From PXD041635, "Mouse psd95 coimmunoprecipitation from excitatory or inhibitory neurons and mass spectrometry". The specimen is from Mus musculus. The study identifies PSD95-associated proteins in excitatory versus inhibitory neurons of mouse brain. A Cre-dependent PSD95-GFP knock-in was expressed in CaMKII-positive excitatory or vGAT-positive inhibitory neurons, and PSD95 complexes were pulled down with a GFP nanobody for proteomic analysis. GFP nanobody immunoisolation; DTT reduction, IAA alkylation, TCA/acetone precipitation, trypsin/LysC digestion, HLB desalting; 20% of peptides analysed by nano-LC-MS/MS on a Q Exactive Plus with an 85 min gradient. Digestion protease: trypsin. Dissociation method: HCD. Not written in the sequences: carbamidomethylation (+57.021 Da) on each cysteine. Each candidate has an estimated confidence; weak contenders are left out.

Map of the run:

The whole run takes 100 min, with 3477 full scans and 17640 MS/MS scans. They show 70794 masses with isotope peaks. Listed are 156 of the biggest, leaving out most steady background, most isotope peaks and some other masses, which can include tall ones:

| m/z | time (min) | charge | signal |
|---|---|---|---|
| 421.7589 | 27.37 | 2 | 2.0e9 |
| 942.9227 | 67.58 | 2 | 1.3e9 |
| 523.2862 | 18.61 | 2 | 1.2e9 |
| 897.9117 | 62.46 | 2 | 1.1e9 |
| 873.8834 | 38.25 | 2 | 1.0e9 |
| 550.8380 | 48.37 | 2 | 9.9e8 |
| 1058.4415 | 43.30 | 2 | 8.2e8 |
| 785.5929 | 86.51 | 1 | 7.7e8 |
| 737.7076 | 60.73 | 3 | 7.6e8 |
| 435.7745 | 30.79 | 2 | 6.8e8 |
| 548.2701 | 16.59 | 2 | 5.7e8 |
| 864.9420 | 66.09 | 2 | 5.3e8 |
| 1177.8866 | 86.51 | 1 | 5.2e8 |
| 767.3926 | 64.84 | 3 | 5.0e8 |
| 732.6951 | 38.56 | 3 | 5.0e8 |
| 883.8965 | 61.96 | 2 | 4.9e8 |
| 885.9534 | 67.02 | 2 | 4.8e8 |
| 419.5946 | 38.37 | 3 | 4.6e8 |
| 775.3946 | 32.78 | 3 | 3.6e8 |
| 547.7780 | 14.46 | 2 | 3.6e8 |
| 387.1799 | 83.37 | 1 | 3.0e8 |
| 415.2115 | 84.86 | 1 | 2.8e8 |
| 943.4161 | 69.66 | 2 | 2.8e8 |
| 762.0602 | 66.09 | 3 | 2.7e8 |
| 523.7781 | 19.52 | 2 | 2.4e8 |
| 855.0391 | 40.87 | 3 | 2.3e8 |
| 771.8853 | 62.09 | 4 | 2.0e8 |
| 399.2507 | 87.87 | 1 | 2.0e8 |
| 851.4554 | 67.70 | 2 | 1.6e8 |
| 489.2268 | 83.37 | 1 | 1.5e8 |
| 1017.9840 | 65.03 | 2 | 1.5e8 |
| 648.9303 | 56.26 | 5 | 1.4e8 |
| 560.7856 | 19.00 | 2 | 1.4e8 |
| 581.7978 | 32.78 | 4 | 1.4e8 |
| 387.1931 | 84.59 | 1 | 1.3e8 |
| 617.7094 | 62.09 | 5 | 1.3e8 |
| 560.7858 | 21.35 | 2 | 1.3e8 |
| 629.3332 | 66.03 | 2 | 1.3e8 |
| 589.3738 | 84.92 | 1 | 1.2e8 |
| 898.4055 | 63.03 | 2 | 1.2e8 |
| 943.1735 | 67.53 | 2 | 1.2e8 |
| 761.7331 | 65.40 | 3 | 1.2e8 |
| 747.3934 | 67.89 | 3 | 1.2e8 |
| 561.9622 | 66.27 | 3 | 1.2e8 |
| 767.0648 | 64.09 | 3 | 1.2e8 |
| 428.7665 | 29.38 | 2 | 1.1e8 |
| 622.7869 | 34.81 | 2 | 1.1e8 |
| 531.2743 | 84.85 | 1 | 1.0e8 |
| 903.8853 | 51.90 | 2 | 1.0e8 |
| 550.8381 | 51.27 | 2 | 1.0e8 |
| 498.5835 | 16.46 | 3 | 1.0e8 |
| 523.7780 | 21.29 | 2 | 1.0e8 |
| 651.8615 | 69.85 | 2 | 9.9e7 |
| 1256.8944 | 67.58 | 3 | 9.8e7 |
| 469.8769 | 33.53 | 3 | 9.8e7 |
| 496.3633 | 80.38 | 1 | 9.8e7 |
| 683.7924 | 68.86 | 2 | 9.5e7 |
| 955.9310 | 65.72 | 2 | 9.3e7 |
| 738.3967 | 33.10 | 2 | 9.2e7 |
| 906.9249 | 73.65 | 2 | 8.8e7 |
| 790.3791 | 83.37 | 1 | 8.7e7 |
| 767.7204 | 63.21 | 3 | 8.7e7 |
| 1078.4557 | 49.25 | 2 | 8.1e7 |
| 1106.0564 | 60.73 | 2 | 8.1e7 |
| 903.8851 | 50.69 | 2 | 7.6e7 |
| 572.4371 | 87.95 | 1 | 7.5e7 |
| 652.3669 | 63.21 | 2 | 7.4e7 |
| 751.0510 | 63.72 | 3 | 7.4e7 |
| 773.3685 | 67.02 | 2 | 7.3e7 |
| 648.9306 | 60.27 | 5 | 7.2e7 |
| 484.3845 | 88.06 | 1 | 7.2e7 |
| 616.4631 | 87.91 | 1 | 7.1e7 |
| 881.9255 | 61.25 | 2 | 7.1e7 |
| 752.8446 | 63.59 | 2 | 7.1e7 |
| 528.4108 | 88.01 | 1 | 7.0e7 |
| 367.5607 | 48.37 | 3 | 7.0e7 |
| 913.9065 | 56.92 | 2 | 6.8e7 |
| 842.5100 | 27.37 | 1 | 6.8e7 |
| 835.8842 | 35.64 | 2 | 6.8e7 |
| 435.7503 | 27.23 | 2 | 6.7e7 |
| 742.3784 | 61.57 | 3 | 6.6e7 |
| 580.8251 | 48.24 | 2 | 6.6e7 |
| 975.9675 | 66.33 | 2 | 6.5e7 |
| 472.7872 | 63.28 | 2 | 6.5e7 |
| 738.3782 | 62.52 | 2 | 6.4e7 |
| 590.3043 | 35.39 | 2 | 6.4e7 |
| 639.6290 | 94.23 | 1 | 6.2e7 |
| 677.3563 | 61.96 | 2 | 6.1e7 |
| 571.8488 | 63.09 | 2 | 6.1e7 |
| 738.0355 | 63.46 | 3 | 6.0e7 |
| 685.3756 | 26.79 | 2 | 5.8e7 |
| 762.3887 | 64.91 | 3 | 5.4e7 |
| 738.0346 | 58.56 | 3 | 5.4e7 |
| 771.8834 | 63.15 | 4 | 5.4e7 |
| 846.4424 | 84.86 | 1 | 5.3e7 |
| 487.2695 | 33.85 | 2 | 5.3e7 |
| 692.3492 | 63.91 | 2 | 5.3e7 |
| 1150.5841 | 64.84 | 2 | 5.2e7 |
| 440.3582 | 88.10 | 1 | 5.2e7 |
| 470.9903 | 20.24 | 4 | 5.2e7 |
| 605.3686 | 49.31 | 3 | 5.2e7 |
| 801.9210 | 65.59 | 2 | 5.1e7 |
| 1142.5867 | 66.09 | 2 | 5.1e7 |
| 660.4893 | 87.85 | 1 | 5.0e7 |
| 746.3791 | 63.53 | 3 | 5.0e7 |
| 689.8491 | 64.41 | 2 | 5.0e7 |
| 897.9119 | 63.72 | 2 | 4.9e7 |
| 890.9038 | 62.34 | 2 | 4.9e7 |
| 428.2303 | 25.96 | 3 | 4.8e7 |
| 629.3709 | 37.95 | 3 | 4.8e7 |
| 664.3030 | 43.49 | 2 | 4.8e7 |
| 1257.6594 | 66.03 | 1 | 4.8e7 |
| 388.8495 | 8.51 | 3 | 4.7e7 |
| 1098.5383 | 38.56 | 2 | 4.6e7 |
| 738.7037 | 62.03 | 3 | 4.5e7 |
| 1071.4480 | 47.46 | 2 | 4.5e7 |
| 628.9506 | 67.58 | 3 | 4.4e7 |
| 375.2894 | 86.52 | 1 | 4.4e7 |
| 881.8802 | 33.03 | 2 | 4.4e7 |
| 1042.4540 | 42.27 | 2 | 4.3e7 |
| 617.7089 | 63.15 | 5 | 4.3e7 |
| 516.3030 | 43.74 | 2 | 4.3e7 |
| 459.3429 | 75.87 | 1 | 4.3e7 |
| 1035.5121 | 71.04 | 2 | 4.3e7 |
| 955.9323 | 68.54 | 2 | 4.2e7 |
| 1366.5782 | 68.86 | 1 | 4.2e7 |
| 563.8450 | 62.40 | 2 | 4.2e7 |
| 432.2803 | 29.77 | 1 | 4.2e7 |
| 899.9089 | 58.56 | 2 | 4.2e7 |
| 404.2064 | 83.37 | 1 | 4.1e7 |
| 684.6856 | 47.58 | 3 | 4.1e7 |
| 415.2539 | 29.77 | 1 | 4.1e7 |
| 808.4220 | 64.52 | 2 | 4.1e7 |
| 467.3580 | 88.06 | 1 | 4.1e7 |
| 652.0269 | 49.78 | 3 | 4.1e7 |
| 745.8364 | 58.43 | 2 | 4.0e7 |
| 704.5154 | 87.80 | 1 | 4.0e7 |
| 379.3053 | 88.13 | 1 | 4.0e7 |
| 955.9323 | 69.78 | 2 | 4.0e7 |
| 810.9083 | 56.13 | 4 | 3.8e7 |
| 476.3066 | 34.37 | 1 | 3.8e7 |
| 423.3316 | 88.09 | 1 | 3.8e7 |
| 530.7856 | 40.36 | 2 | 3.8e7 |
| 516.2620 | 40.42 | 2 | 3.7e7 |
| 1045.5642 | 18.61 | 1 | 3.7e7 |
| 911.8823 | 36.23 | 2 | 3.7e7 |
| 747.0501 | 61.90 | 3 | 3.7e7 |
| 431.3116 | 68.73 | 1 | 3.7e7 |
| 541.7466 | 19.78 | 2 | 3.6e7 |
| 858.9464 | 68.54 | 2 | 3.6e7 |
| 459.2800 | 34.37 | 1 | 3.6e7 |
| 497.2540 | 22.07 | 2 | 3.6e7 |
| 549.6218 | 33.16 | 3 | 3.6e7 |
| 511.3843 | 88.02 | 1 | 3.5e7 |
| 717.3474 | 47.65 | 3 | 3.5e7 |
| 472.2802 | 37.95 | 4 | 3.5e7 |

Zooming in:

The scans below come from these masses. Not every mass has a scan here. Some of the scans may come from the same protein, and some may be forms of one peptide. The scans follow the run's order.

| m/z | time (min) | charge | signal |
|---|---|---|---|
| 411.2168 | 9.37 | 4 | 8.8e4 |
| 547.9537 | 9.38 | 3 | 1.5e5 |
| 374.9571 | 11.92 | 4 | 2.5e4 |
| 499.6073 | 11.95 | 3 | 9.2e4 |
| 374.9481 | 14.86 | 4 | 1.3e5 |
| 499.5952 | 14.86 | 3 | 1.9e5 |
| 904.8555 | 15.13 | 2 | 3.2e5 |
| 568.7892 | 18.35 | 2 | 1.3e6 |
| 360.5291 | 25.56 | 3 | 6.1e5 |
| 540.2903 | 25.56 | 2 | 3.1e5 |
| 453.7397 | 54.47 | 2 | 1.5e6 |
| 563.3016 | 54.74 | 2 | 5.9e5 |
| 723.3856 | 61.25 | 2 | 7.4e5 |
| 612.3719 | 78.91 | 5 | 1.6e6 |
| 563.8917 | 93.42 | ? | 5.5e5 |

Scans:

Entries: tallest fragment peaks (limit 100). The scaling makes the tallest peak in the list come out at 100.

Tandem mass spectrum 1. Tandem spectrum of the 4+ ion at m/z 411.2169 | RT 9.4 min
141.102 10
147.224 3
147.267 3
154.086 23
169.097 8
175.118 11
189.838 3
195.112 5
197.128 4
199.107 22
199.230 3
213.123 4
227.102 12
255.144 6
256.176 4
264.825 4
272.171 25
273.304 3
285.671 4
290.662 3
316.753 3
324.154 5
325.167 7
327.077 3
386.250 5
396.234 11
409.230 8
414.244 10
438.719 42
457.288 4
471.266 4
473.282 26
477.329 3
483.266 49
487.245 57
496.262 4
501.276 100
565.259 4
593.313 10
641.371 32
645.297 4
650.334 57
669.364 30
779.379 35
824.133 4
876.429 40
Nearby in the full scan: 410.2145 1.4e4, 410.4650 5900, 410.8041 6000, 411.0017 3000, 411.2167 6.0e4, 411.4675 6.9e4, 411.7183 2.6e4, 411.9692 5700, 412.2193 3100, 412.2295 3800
Identified fragments: b5 501.276, y9++ 487.245, y6 650.334, b5-H2O 483.266, y8++ 438.719, y8 876.429, y7 779.379, a7 641.371, b7 669.364, a5 473.282, y2 272.171, int PE-CO 199.107, int PE 227.102, y1 175.118, b4-H2O 396.234, int PA-CO 141.102, b4 414.244, y5 593.313, y3 409.230, int PA 169.097, y9+++ 325.167, y2-NH3 255.144, int PP 195.112, a4 386.250, int PPE 324.154, int PPEGPS 565.259, b2 256.176, y4 496.262, b6-H2O++ 290.662
Hits:
1. RVASSPAPPEGPSHPR, 99%
From: Citron Rho-interacting kinase (Cit, P49025)

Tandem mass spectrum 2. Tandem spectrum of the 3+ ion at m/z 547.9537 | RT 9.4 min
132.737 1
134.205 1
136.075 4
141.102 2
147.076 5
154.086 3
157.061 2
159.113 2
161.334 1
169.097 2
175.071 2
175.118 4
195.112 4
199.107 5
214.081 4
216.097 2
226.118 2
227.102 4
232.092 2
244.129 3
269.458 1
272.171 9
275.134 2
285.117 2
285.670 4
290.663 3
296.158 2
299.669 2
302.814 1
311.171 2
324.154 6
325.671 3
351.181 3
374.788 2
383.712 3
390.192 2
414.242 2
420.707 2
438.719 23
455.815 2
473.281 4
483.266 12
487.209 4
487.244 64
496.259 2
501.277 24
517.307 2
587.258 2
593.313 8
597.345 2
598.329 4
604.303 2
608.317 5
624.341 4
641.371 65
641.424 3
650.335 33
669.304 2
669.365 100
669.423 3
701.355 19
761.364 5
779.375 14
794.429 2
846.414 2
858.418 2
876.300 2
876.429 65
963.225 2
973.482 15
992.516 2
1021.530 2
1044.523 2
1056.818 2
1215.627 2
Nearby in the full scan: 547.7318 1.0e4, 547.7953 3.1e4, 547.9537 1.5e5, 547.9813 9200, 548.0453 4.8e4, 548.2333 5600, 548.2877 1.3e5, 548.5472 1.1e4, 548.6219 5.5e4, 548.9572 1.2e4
The same neutral mass as scan 1, in a different charge state and at about the same time. Shared peaks include scan 1's y2, y4, y5, y6, y7, y8, y8++ and y9++.
Identified fragments: b7 669.365, a7 641.371, y8 876.429, y9++ 487.244, y6 650.335, b5 501.277, y8++ 438.719, y9 973.482, y7 779.375, b5-H2O 483.266, y2 272.171, y5 593.313, int PPE 324.154, y7-H2O 761.364, int PE-CO 199.107, y1 175.118, b6 598.329, int PE 227.102, int PP 195.112, a5 473.281, y6++ 325.671, b6-H2O++ 290.663, b8++ 383.712, b10 992.516, b6++ 299.669, y10 1044.523, y8-H2O 858.418, y7++ 390.192, b4 414.242, int PA 169.097, y4 496.259, int PA-CO 141.102
Hits:
1. RVASSPAPPEGPSHPR, 99%
From: Citron Rho-interacting kinase (Cit, P49025)
Likely interfering peptide: SSGALSVDKKPTSTKPSSSAPR (4+, m/z 547.79): b2 175.071, b3 232.092, y6 604.303, y7 701.355, y12 1215.627

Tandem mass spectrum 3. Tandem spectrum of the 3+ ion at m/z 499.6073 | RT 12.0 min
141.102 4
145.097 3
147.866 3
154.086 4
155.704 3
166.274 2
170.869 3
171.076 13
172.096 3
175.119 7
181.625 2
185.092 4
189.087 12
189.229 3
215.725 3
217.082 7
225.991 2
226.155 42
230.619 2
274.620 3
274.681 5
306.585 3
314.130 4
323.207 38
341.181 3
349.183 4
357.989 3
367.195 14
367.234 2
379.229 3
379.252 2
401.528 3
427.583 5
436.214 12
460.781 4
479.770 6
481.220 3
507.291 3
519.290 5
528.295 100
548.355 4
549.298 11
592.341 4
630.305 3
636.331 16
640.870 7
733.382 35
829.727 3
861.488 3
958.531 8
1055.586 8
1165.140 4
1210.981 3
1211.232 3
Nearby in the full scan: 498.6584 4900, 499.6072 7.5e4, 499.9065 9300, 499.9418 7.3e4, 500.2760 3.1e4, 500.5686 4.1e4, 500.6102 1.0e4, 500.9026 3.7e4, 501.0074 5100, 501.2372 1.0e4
Identified fragments: y10++ 528.295, int PK 226.155, int PKP 323.207, y7 733.382, b6 636.331, y7++ 367.195, a2 189.087, y4 436.214, y5 549.298, y9 958.531, y10 1055.586, b2 217.082, y1 175.119, y12++ 640.870, y9++ 479.770, y10-H2O++ 519.290, y12+++ 427.583, int PKPPK 548.355, int PS 185.092, y11++ 592.341, b3 314.130, y3 349.183, int PPKPS 507.291, int DPK 341.181, b8 861.488
Hits:
1. TDPKPPKPSLSSSR, 99%
From: Guanylate cyclase soluble subunit alpha-2 (Gucy1a2, F8VQK3)

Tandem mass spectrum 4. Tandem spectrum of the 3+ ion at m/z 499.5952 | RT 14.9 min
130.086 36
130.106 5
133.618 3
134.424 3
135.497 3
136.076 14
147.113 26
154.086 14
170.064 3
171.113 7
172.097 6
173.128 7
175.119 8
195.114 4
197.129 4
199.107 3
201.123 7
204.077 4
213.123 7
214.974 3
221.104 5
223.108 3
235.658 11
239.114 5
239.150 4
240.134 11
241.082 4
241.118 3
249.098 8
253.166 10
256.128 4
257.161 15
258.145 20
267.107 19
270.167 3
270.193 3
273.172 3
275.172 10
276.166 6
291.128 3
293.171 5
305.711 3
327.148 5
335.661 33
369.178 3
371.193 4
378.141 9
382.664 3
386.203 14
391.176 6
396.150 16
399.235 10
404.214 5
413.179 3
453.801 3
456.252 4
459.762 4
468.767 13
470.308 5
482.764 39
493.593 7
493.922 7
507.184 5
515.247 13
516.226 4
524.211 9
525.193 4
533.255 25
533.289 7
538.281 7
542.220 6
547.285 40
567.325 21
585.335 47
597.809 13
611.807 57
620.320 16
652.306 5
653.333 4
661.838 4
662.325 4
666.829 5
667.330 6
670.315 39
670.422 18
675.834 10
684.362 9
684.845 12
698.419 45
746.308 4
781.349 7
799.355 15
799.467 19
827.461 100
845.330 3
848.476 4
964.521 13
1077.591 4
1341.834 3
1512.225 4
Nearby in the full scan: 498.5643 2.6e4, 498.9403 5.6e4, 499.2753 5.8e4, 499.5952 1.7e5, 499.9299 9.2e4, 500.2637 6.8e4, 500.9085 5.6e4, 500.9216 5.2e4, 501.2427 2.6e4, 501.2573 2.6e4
Identified fragments: b7 827.461, b10++ 611.807, b5 585.335, b6 698.419, b9++ 547.285, y5 670.315, b8++ 482.764, y1-NH3 130.086, y5++ 335.661, y1 147.113, y4 533.255, b5-H2O 567.325, y2-NH3 258.145, int EH 267.107, a7 799.467, a6 670.422, int EHE 396.150, y6 799.355, y2-H2O 257.161, y3-H2O 386.203, y4-H2O 515.247, b8 964.521, b11++ 675.834, b2-NH3 253.166, b3 399.235, y2 275.172, int HEEQ 524.211, int EHE-H2O 378.141, int EH-H2O 249.098, p-NH3+++ 493.922, int SL 201.123, b9-H2O++ 538.281, int SL-CO 173.128, y6-H2O 781.349, p-H2O+++ 493.593, y6-H2O++ 391.176, b11-H2O++ isotope 667.330, y5-NH3++ 327.148, b5++ 293.171, y5-H2O 652.306, b11-H2O++ 666.829, int EH-CO 239.114, y3 404.214, y4-NH3 516.226, int EHEE 525.193, b2 270.193
Hits:
1. LREVSLEHEEQK, 99%
From: Citron Rho-interacting kinase (Cit, P49025)

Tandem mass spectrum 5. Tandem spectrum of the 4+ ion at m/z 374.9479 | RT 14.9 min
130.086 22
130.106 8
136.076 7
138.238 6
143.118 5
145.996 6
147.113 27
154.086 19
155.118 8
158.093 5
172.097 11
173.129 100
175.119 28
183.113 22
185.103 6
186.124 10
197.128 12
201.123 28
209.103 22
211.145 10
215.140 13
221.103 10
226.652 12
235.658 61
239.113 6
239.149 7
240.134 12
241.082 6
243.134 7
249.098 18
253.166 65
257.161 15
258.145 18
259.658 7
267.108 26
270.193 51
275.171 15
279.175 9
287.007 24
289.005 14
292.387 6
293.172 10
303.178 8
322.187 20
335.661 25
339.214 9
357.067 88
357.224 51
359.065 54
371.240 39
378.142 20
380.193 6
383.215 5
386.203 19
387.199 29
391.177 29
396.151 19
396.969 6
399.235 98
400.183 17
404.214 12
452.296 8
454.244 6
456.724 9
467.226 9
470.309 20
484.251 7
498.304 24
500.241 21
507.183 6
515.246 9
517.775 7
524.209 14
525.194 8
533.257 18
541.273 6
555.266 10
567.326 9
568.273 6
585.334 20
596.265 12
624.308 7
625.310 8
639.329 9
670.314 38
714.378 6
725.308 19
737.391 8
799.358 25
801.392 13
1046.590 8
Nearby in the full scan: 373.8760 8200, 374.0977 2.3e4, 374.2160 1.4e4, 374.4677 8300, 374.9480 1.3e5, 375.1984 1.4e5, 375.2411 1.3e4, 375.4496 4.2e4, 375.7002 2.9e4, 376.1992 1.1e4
Same neutral mass as scan 4, in a different charge state and at about the same time. Recurring here: scan 4's b5++, y1, y2, y3, y4, y5, y5++ and y6.
Identified fragments: b3 399.235, b2-NH3 253.166, b2 270.193, a3 371.240, y5 670.314, y6-H2O++ 391.177, y1 147.113, y6 799.358, y5++ 335.661, b4 498.304, y1-NH3 130.086, y8++ 500.241, b5 585.334, int EHE-H2O 378.142, a4 470.309, y3-H2O 386.203, int EHE 396.151, y2-NH3 258.145, y4 533.257, y6++ 400.183, y2-H2O 257.161, y2 275.171, int HEEQ 524.209, y3 404.214, b5++ 293.172, y4-H2O 515.246, b5-H2O 567.326, int SLEH 467.226, y7++ 456.724, int EHEE 525.194, int LEH 380.193
Hits:
1. LREVSLEHEEQK, 99%
From: Citron Rho-interacting kinase (Cit, P49025)

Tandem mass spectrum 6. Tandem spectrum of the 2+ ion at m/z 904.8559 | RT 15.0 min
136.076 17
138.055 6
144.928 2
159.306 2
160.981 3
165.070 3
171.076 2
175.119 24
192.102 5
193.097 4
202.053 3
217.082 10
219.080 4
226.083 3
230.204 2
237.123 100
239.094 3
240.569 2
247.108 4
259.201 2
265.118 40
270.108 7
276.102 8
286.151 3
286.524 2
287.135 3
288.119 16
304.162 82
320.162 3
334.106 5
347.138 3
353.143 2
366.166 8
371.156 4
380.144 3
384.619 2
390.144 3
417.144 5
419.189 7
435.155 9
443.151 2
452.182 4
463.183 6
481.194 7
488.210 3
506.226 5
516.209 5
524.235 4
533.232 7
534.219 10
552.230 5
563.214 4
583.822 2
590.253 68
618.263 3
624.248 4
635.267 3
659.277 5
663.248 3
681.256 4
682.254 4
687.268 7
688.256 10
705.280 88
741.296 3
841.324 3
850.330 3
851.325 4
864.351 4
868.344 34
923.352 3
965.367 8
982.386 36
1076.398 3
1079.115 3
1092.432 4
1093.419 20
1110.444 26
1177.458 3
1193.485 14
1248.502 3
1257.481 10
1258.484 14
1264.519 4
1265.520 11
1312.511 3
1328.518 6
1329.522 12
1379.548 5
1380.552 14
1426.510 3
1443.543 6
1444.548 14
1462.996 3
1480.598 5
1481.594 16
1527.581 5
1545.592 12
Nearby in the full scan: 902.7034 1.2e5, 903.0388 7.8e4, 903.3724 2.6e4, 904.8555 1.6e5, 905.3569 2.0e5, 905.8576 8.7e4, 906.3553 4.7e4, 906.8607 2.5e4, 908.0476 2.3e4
Identified fragments: a2 237.123, y6 705.280, y2 304.162, y5 590.253, b2 265.118, y8 982.386, y7 868.344, y9 1110.444, y1 175.119, y9-NH3 1093.419, imm Y 136.076, int TDA 288.119, y10 isotope 1258.484, y10-CH4SO 1193.485, int TD 217.082, b5-H2O 534.219, y10 1257.481, y6-NH3 688.256, int TDAM[Oxidation] 435.155, int M[Oxidation]Q 276.102, b3 366.166, y8-NH3 965.367, int TDA-H2O 270.108, y4 533.232, b4 481.194, y6-H2O 687.268, y3 419.189, b4-H2O 463.183, y11 1328.518, y12 1443.543, y12-CH4SO 1379.548, y4-NH3 516.209, int DAM[Oxidation] 334.106, b5 552.230, y13-CH4SO 1480.598, y9-H2O 1092.432, int AM[Oxidation] 219.080, b2-H2O 247.108, a5 524.235, y7-NH3 851.325, y11-CH4SO 1264.519, b6-H2O 681.256, int AM[Oxidation]Q 347.138, b6-CH4SO 635.267, int M[Oxidation]QN 390.144, int YTD 380.144, y12-NH3 1426.510, y2-NH3 287.135, b8-H2O 923.352, y2-H2O 286.151, y7-H2O 850.330
Hits:
1. TYTDAM[Oxidation]QNYN[Deamidated]GNDER, 99%
From: Tetraspanin-7 (Tspan7, Q62283)

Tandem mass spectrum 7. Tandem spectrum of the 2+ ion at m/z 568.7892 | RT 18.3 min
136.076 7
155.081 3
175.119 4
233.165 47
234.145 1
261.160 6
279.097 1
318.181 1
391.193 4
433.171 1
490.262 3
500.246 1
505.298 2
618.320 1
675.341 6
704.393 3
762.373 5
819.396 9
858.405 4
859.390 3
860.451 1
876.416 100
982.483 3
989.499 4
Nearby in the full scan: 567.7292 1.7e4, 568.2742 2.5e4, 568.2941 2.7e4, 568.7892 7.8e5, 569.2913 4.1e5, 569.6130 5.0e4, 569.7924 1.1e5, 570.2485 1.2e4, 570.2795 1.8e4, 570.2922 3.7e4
Identified fragments: y9 876.416, a2 233.165, y8 819.396, b2 261.160, y6 675.341, y7 762.373, y1 175.119, y9-H2O 858.405, y3 391.193, y10 989.499, y4 490.262, y9-NH3 859.390, y5 618.320, b3 318.181
Hits:
1. FIGGSGQVSER, 99%
From: Amine oxidase [flavin-containing] B (Maob, Q8BW75)

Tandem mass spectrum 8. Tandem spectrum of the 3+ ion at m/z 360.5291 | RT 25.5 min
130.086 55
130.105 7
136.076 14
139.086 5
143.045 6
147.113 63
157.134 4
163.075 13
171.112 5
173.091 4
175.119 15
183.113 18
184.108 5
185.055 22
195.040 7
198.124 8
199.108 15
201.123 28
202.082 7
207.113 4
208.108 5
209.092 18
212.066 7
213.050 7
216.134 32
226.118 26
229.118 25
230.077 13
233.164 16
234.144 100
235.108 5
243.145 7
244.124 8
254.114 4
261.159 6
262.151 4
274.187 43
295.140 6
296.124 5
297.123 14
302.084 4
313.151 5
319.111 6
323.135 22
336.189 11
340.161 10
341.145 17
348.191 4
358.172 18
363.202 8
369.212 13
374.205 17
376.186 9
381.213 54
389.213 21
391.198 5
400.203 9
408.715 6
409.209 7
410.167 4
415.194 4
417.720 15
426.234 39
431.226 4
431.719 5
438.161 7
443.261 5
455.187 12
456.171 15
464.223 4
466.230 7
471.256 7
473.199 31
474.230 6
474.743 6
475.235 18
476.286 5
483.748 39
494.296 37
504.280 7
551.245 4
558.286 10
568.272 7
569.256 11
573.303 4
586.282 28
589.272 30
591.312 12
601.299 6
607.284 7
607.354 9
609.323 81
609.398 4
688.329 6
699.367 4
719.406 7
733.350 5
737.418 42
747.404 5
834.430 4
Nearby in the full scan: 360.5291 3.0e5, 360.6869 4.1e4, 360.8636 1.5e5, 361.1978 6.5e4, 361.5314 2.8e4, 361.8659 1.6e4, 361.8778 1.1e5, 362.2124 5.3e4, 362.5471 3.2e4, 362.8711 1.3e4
Identified fragments: y2 234.144, y5 609.323, y1 147.113, y1-NH3 130.086, y3 381.213, y6 737.418, y7++ 426.234, y8++ 483.748, y4 494.296, y2-H2O 216.134, int DNKD 473.199, a2 201.123, b5 586.282, b2 229.118, y8-NH3++ 475.235, int DNK 358.172, int LF-CO 233.164, y7-NH3++ 417.720, y6++ 369.212, int DN 230.077, y5-H2O 591.312, b5-NH3 569.256, a5 558.286, int DLF 376.186, y3-H2O 363.202, b5-H2O 568.272, int NK 243.145, int DN-CO 202.082, int KDLF 504.280, y6-H2O 719.406, b4 471.256, int LF 261.159, y8-H2O++ 474.743, int FS 235.108, a4 443.261, y4-H2O 476.286, int LFS 348.191, b6 699.367, y7-NH3 834.430, int FS-CO 207.113
Hits:
1. LDNKDLFSK, 99%
From: Copine-6 (Cpne6, Q9Z140)

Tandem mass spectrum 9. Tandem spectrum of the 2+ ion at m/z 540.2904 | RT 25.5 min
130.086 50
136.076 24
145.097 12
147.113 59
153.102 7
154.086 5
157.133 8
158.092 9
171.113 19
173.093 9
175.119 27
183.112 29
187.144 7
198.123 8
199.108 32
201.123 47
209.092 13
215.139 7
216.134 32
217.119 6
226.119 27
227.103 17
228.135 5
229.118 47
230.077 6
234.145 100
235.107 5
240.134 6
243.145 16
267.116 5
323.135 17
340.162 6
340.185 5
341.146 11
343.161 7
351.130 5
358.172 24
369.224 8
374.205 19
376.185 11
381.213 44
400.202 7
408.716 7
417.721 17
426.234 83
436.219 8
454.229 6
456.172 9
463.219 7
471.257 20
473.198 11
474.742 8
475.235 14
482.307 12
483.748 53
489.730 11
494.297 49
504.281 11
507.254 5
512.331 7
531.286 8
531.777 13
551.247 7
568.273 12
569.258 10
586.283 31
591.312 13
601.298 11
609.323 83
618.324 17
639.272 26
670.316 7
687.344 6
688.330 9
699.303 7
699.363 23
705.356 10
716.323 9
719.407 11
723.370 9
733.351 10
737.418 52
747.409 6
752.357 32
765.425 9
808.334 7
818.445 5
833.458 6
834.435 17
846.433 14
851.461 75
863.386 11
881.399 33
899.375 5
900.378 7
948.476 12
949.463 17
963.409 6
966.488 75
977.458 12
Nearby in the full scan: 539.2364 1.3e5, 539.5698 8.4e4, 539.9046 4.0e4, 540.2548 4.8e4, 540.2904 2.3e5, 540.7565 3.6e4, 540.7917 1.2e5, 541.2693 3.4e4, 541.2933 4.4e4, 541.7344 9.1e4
The same neutral mass as scan 8, at another charge and at about the same time. Shared peaks include that scan's y1, y2, y3, y4, y5, y6, y7++ and y8++.
Identified fragments: y2 234.145, y7++ 426.234, y5 609.323, y7 851.461, y8 966.488, y1 147.113, y8++ 483.748, y6 737.418, y1-NH3 130.086, y4 494.297, a2 201.123, b2 229.118, y3 381.213, y2-H2O 216.134, b5 586.283, int DNK 358.172, b6 699.363, b4 471.257, y7-NH3++ 417.721, y8-NH3 949.463, y7-NH3 834.435, int NK 243.145, y8-NH3++ 475.235, b7 846.433, y5-H2O 591.312, p-NH3++ 531.777, y8-H2O 948.476, b5-H2O 568.273, int DNKD 473.198, int DLF 376.185, int KDLF 504.281, y6-H2O 719.407, b5-NH3 569.258, p-H2O++ 531.286, y8-H2O++ 474.742, int DLFS 463.219, b3 343.161, int DN 230.077, b4-NH3 454.229, y7-H2O 833.458, y2-NH3 217.119, int FS 235.107, a7 818.445
Hits:
1. LDNKDLFSK, 99%
From: Copine-6 (Cpne6, Q9Z140)

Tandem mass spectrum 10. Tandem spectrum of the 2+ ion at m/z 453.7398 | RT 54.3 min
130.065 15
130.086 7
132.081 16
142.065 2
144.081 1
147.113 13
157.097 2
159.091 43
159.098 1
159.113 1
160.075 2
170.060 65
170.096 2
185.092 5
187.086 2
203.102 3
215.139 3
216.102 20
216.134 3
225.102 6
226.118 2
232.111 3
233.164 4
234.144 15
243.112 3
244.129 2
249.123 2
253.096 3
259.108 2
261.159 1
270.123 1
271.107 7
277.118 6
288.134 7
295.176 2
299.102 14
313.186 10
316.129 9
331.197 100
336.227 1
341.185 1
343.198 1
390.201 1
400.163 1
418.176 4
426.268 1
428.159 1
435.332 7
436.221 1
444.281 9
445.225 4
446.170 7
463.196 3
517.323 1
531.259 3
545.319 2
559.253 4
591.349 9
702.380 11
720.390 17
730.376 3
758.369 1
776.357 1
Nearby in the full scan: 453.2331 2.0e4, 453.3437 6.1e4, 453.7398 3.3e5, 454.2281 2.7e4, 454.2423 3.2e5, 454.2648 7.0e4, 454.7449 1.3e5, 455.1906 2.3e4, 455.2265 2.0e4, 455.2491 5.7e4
Identified fragments: y3 331.197, imm W 159.091, y6 720.390, y2 234.144, y1 147.113, y6-H2O 702.380, y3-H2O 313.186, b2 316.129, y5 591.349, y4 444.281, a2 288.134, y1-NH3 130.086, int EF 277.118, int PS 185.092, p-NH3++ 445.225, int FI-CO 233.164, b3 463.196, y2-H2O 216.134, int PS-CO 157.097, int EF-CO 249.123, int EF-H2O 259.108, int FI 261.159, y4-H2O 426.268, int EFI 390.201
Hits:
1. WEFIPSK, 99%
From: V-type proton ATPase catalytic subunit A (Atp6v1a, P50516)

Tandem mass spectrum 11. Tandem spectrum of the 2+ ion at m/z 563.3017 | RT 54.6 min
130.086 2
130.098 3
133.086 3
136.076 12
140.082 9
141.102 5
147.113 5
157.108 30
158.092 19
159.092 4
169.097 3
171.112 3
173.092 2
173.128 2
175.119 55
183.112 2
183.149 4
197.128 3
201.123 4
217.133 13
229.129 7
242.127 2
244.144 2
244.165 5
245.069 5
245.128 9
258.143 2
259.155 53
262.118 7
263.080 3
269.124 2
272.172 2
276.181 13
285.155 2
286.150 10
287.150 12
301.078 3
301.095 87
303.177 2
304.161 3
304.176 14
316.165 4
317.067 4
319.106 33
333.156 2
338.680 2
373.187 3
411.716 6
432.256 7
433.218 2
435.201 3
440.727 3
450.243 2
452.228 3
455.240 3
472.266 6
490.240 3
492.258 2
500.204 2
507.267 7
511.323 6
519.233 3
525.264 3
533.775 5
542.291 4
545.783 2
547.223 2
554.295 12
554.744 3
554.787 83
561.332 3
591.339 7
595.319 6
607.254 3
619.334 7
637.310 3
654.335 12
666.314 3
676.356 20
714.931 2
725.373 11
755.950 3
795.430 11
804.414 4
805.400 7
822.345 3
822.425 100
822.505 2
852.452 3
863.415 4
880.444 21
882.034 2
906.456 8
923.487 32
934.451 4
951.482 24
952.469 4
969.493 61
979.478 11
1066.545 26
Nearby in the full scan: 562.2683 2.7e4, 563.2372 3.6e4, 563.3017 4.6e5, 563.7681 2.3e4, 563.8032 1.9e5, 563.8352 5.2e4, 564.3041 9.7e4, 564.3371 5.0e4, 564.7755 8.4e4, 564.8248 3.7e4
Identified fragments: y8 822.425, p-NH3++ 554.787, y9 969.493, y1 175.119, a9 923.487, y1-H2O 157.108, b9 951.482, b8 880.444, b6 676.356, y1-NH3 158.092, b2 304.176, a2 276.181, int FP-CO 217.133, p-H2O++ 554.295, b2-NH3 287.150, y6 654.335, y7 725.373, y3-NH3 286.150, int FP 245.128, y2-NH3 229.129, a5 591.339, int GFG 262.118, b5 619.334, y5 507.267, y8++ 411.716, b4 472.266, int PA-CO 141.102, b8-NH3 863.415, y9-NH3 952.469, b9-NH3 934.451, int FPA 316.165, y5-NH3 490.240, y6-NH3 637.310, int PA 169.097, b4-NH3 455.240, a8 852.452, b8++ 440.727, int PAFG 373.187, y4-NH3 433.218, y4 450.243, int GFGA 333.156, b6++ 338.680, y3 303.177
Hits:
1. RFPAFGFGAR, 99%
From: Copine-6 (Cpne6, Q9Z140)

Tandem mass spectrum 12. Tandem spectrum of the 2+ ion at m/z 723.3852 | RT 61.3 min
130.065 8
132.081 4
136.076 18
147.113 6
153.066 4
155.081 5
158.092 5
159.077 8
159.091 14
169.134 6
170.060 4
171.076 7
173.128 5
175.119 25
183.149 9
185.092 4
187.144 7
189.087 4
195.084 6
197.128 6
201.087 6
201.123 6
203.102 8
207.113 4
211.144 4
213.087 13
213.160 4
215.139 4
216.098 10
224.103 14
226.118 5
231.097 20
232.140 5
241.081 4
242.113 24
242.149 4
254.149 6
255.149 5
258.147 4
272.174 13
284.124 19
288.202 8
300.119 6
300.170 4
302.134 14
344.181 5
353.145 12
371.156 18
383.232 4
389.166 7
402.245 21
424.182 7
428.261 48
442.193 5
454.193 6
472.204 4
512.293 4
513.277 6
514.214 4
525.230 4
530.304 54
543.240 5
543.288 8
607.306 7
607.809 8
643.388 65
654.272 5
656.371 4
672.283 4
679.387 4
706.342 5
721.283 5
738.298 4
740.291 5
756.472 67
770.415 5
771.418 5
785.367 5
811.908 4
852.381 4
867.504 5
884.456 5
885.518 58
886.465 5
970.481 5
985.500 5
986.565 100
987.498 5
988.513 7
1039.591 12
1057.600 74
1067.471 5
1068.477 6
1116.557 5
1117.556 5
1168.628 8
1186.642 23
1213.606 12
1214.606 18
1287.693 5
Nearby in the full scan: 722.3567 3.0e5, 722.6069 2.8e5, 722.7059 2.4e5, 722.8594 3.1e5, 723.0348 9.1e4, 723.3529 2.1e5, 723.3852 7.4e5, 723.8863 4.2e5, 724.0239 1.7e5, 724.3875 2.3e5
Identified fragments: y8 986.565, y9 1057.600, y6 756.472, y5 643.388, y7 885.518, y4 530.304, y1 175.119, b3-H2O 242.113, y10 1186.642, y3 402.245, int TE 231.097, int TEA-H2O 284.124, b4-H2O 371.156, int TEA 302.134, int TE-H2O 213.087, y9-H2O 1039.591, b2 159.077, y2 288.202, int TE-CO 203.102, y10-H2O 1168.628, int ST-H2O 171.076, b4 389.166, int EA 201.087, y4-NH3 513.277, y11 1287.693, y7-H2O 867.504, b8-H2O 785.367, b5-H2O 442.193, y1-NH3 158.092, int TEL 344.181, b6-H2O 543.240, int ST 189.087, b7-H2O 672.283, y4-H2O 512.293, int LQ 242.149
Hits:
1. ASTEATELLQNIR, 99%
From: Citron Rho-interacting kinase (Cit, P49025)

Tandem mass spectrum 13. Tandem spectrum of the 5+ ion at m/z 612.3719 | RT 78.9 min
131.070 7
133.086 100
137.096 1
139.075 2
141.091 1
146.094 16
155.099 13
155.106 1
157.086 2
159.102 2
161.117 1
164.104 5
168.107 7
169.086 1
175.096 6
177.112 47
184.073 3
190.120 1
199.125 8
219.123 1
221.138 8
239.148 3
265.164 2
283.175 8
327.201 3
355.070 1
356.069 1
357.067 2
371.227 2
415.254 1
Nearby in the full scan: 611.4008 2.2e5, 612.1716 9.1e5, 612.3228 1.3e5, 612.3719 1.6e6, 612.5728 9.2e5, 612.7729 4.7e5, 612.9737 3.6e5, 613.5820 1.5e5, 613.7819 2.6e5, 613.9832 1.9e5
Identified fragments: no ion series assigned
Hits: no reliable match

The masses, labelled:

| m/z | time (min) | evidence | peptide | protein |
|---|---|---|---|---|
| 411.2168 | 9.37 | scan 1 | RVASSPAPPEGPSHPR | Cit |
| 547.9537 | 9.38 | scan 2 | RVASSPAPPEGPSHPR | Cit |
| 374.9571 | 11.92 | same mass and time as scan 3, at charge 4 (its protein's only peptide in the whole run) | TDPKPPKPSLSSSR | Gucy1a2 (rests on one peptide) |
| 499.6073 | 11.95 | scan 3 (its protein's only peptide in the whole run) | TDPKPPKPSLSSSR | Gucy1a2 (rests on one peptide) |
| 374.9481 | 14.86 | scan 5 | LREVSLEHEEQK | Cit |
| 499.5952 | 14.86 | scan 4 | LREVSLEHEEQK | Cit |
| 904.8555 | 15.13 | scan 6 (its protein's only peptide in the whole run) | TYTDAM[Oxidation]QNYN[Deamidated]GNDER | Tspan7 (rests on one peptide) |
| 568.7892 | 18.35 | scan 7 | FIGGSGQVSER | Maob |
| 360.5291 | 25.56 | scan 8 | LDNKDLFSK | Cpne6 |
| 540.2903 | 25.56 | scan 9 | LDNKDLFSK | Cpne6 |
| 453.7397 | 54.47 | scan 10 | WEFIPSK | Atp6v1a |
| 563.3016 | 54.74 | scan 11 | RFPAFGFGAR | Cpne6 |
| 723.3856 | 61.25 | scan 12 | ASTEATELLQNIR | Cit |
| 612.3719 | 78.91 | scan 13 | not assigned | - |
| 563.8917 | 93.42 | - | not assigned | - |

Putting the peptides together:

- Scans 1, 2, 4, 5 and 12: 3 peptides of Citron Rho-interacting kinase (Cit, P49025). These scans cover residues 650-662, 899-910 and 1962-1977 of its 2055 residues.
- Scans 8, 9 and 11: 2 peptides of Copine-6 (Cpne6, Q9Z140). These scans cover residues 163-171 and 356-365 of its 557 residues.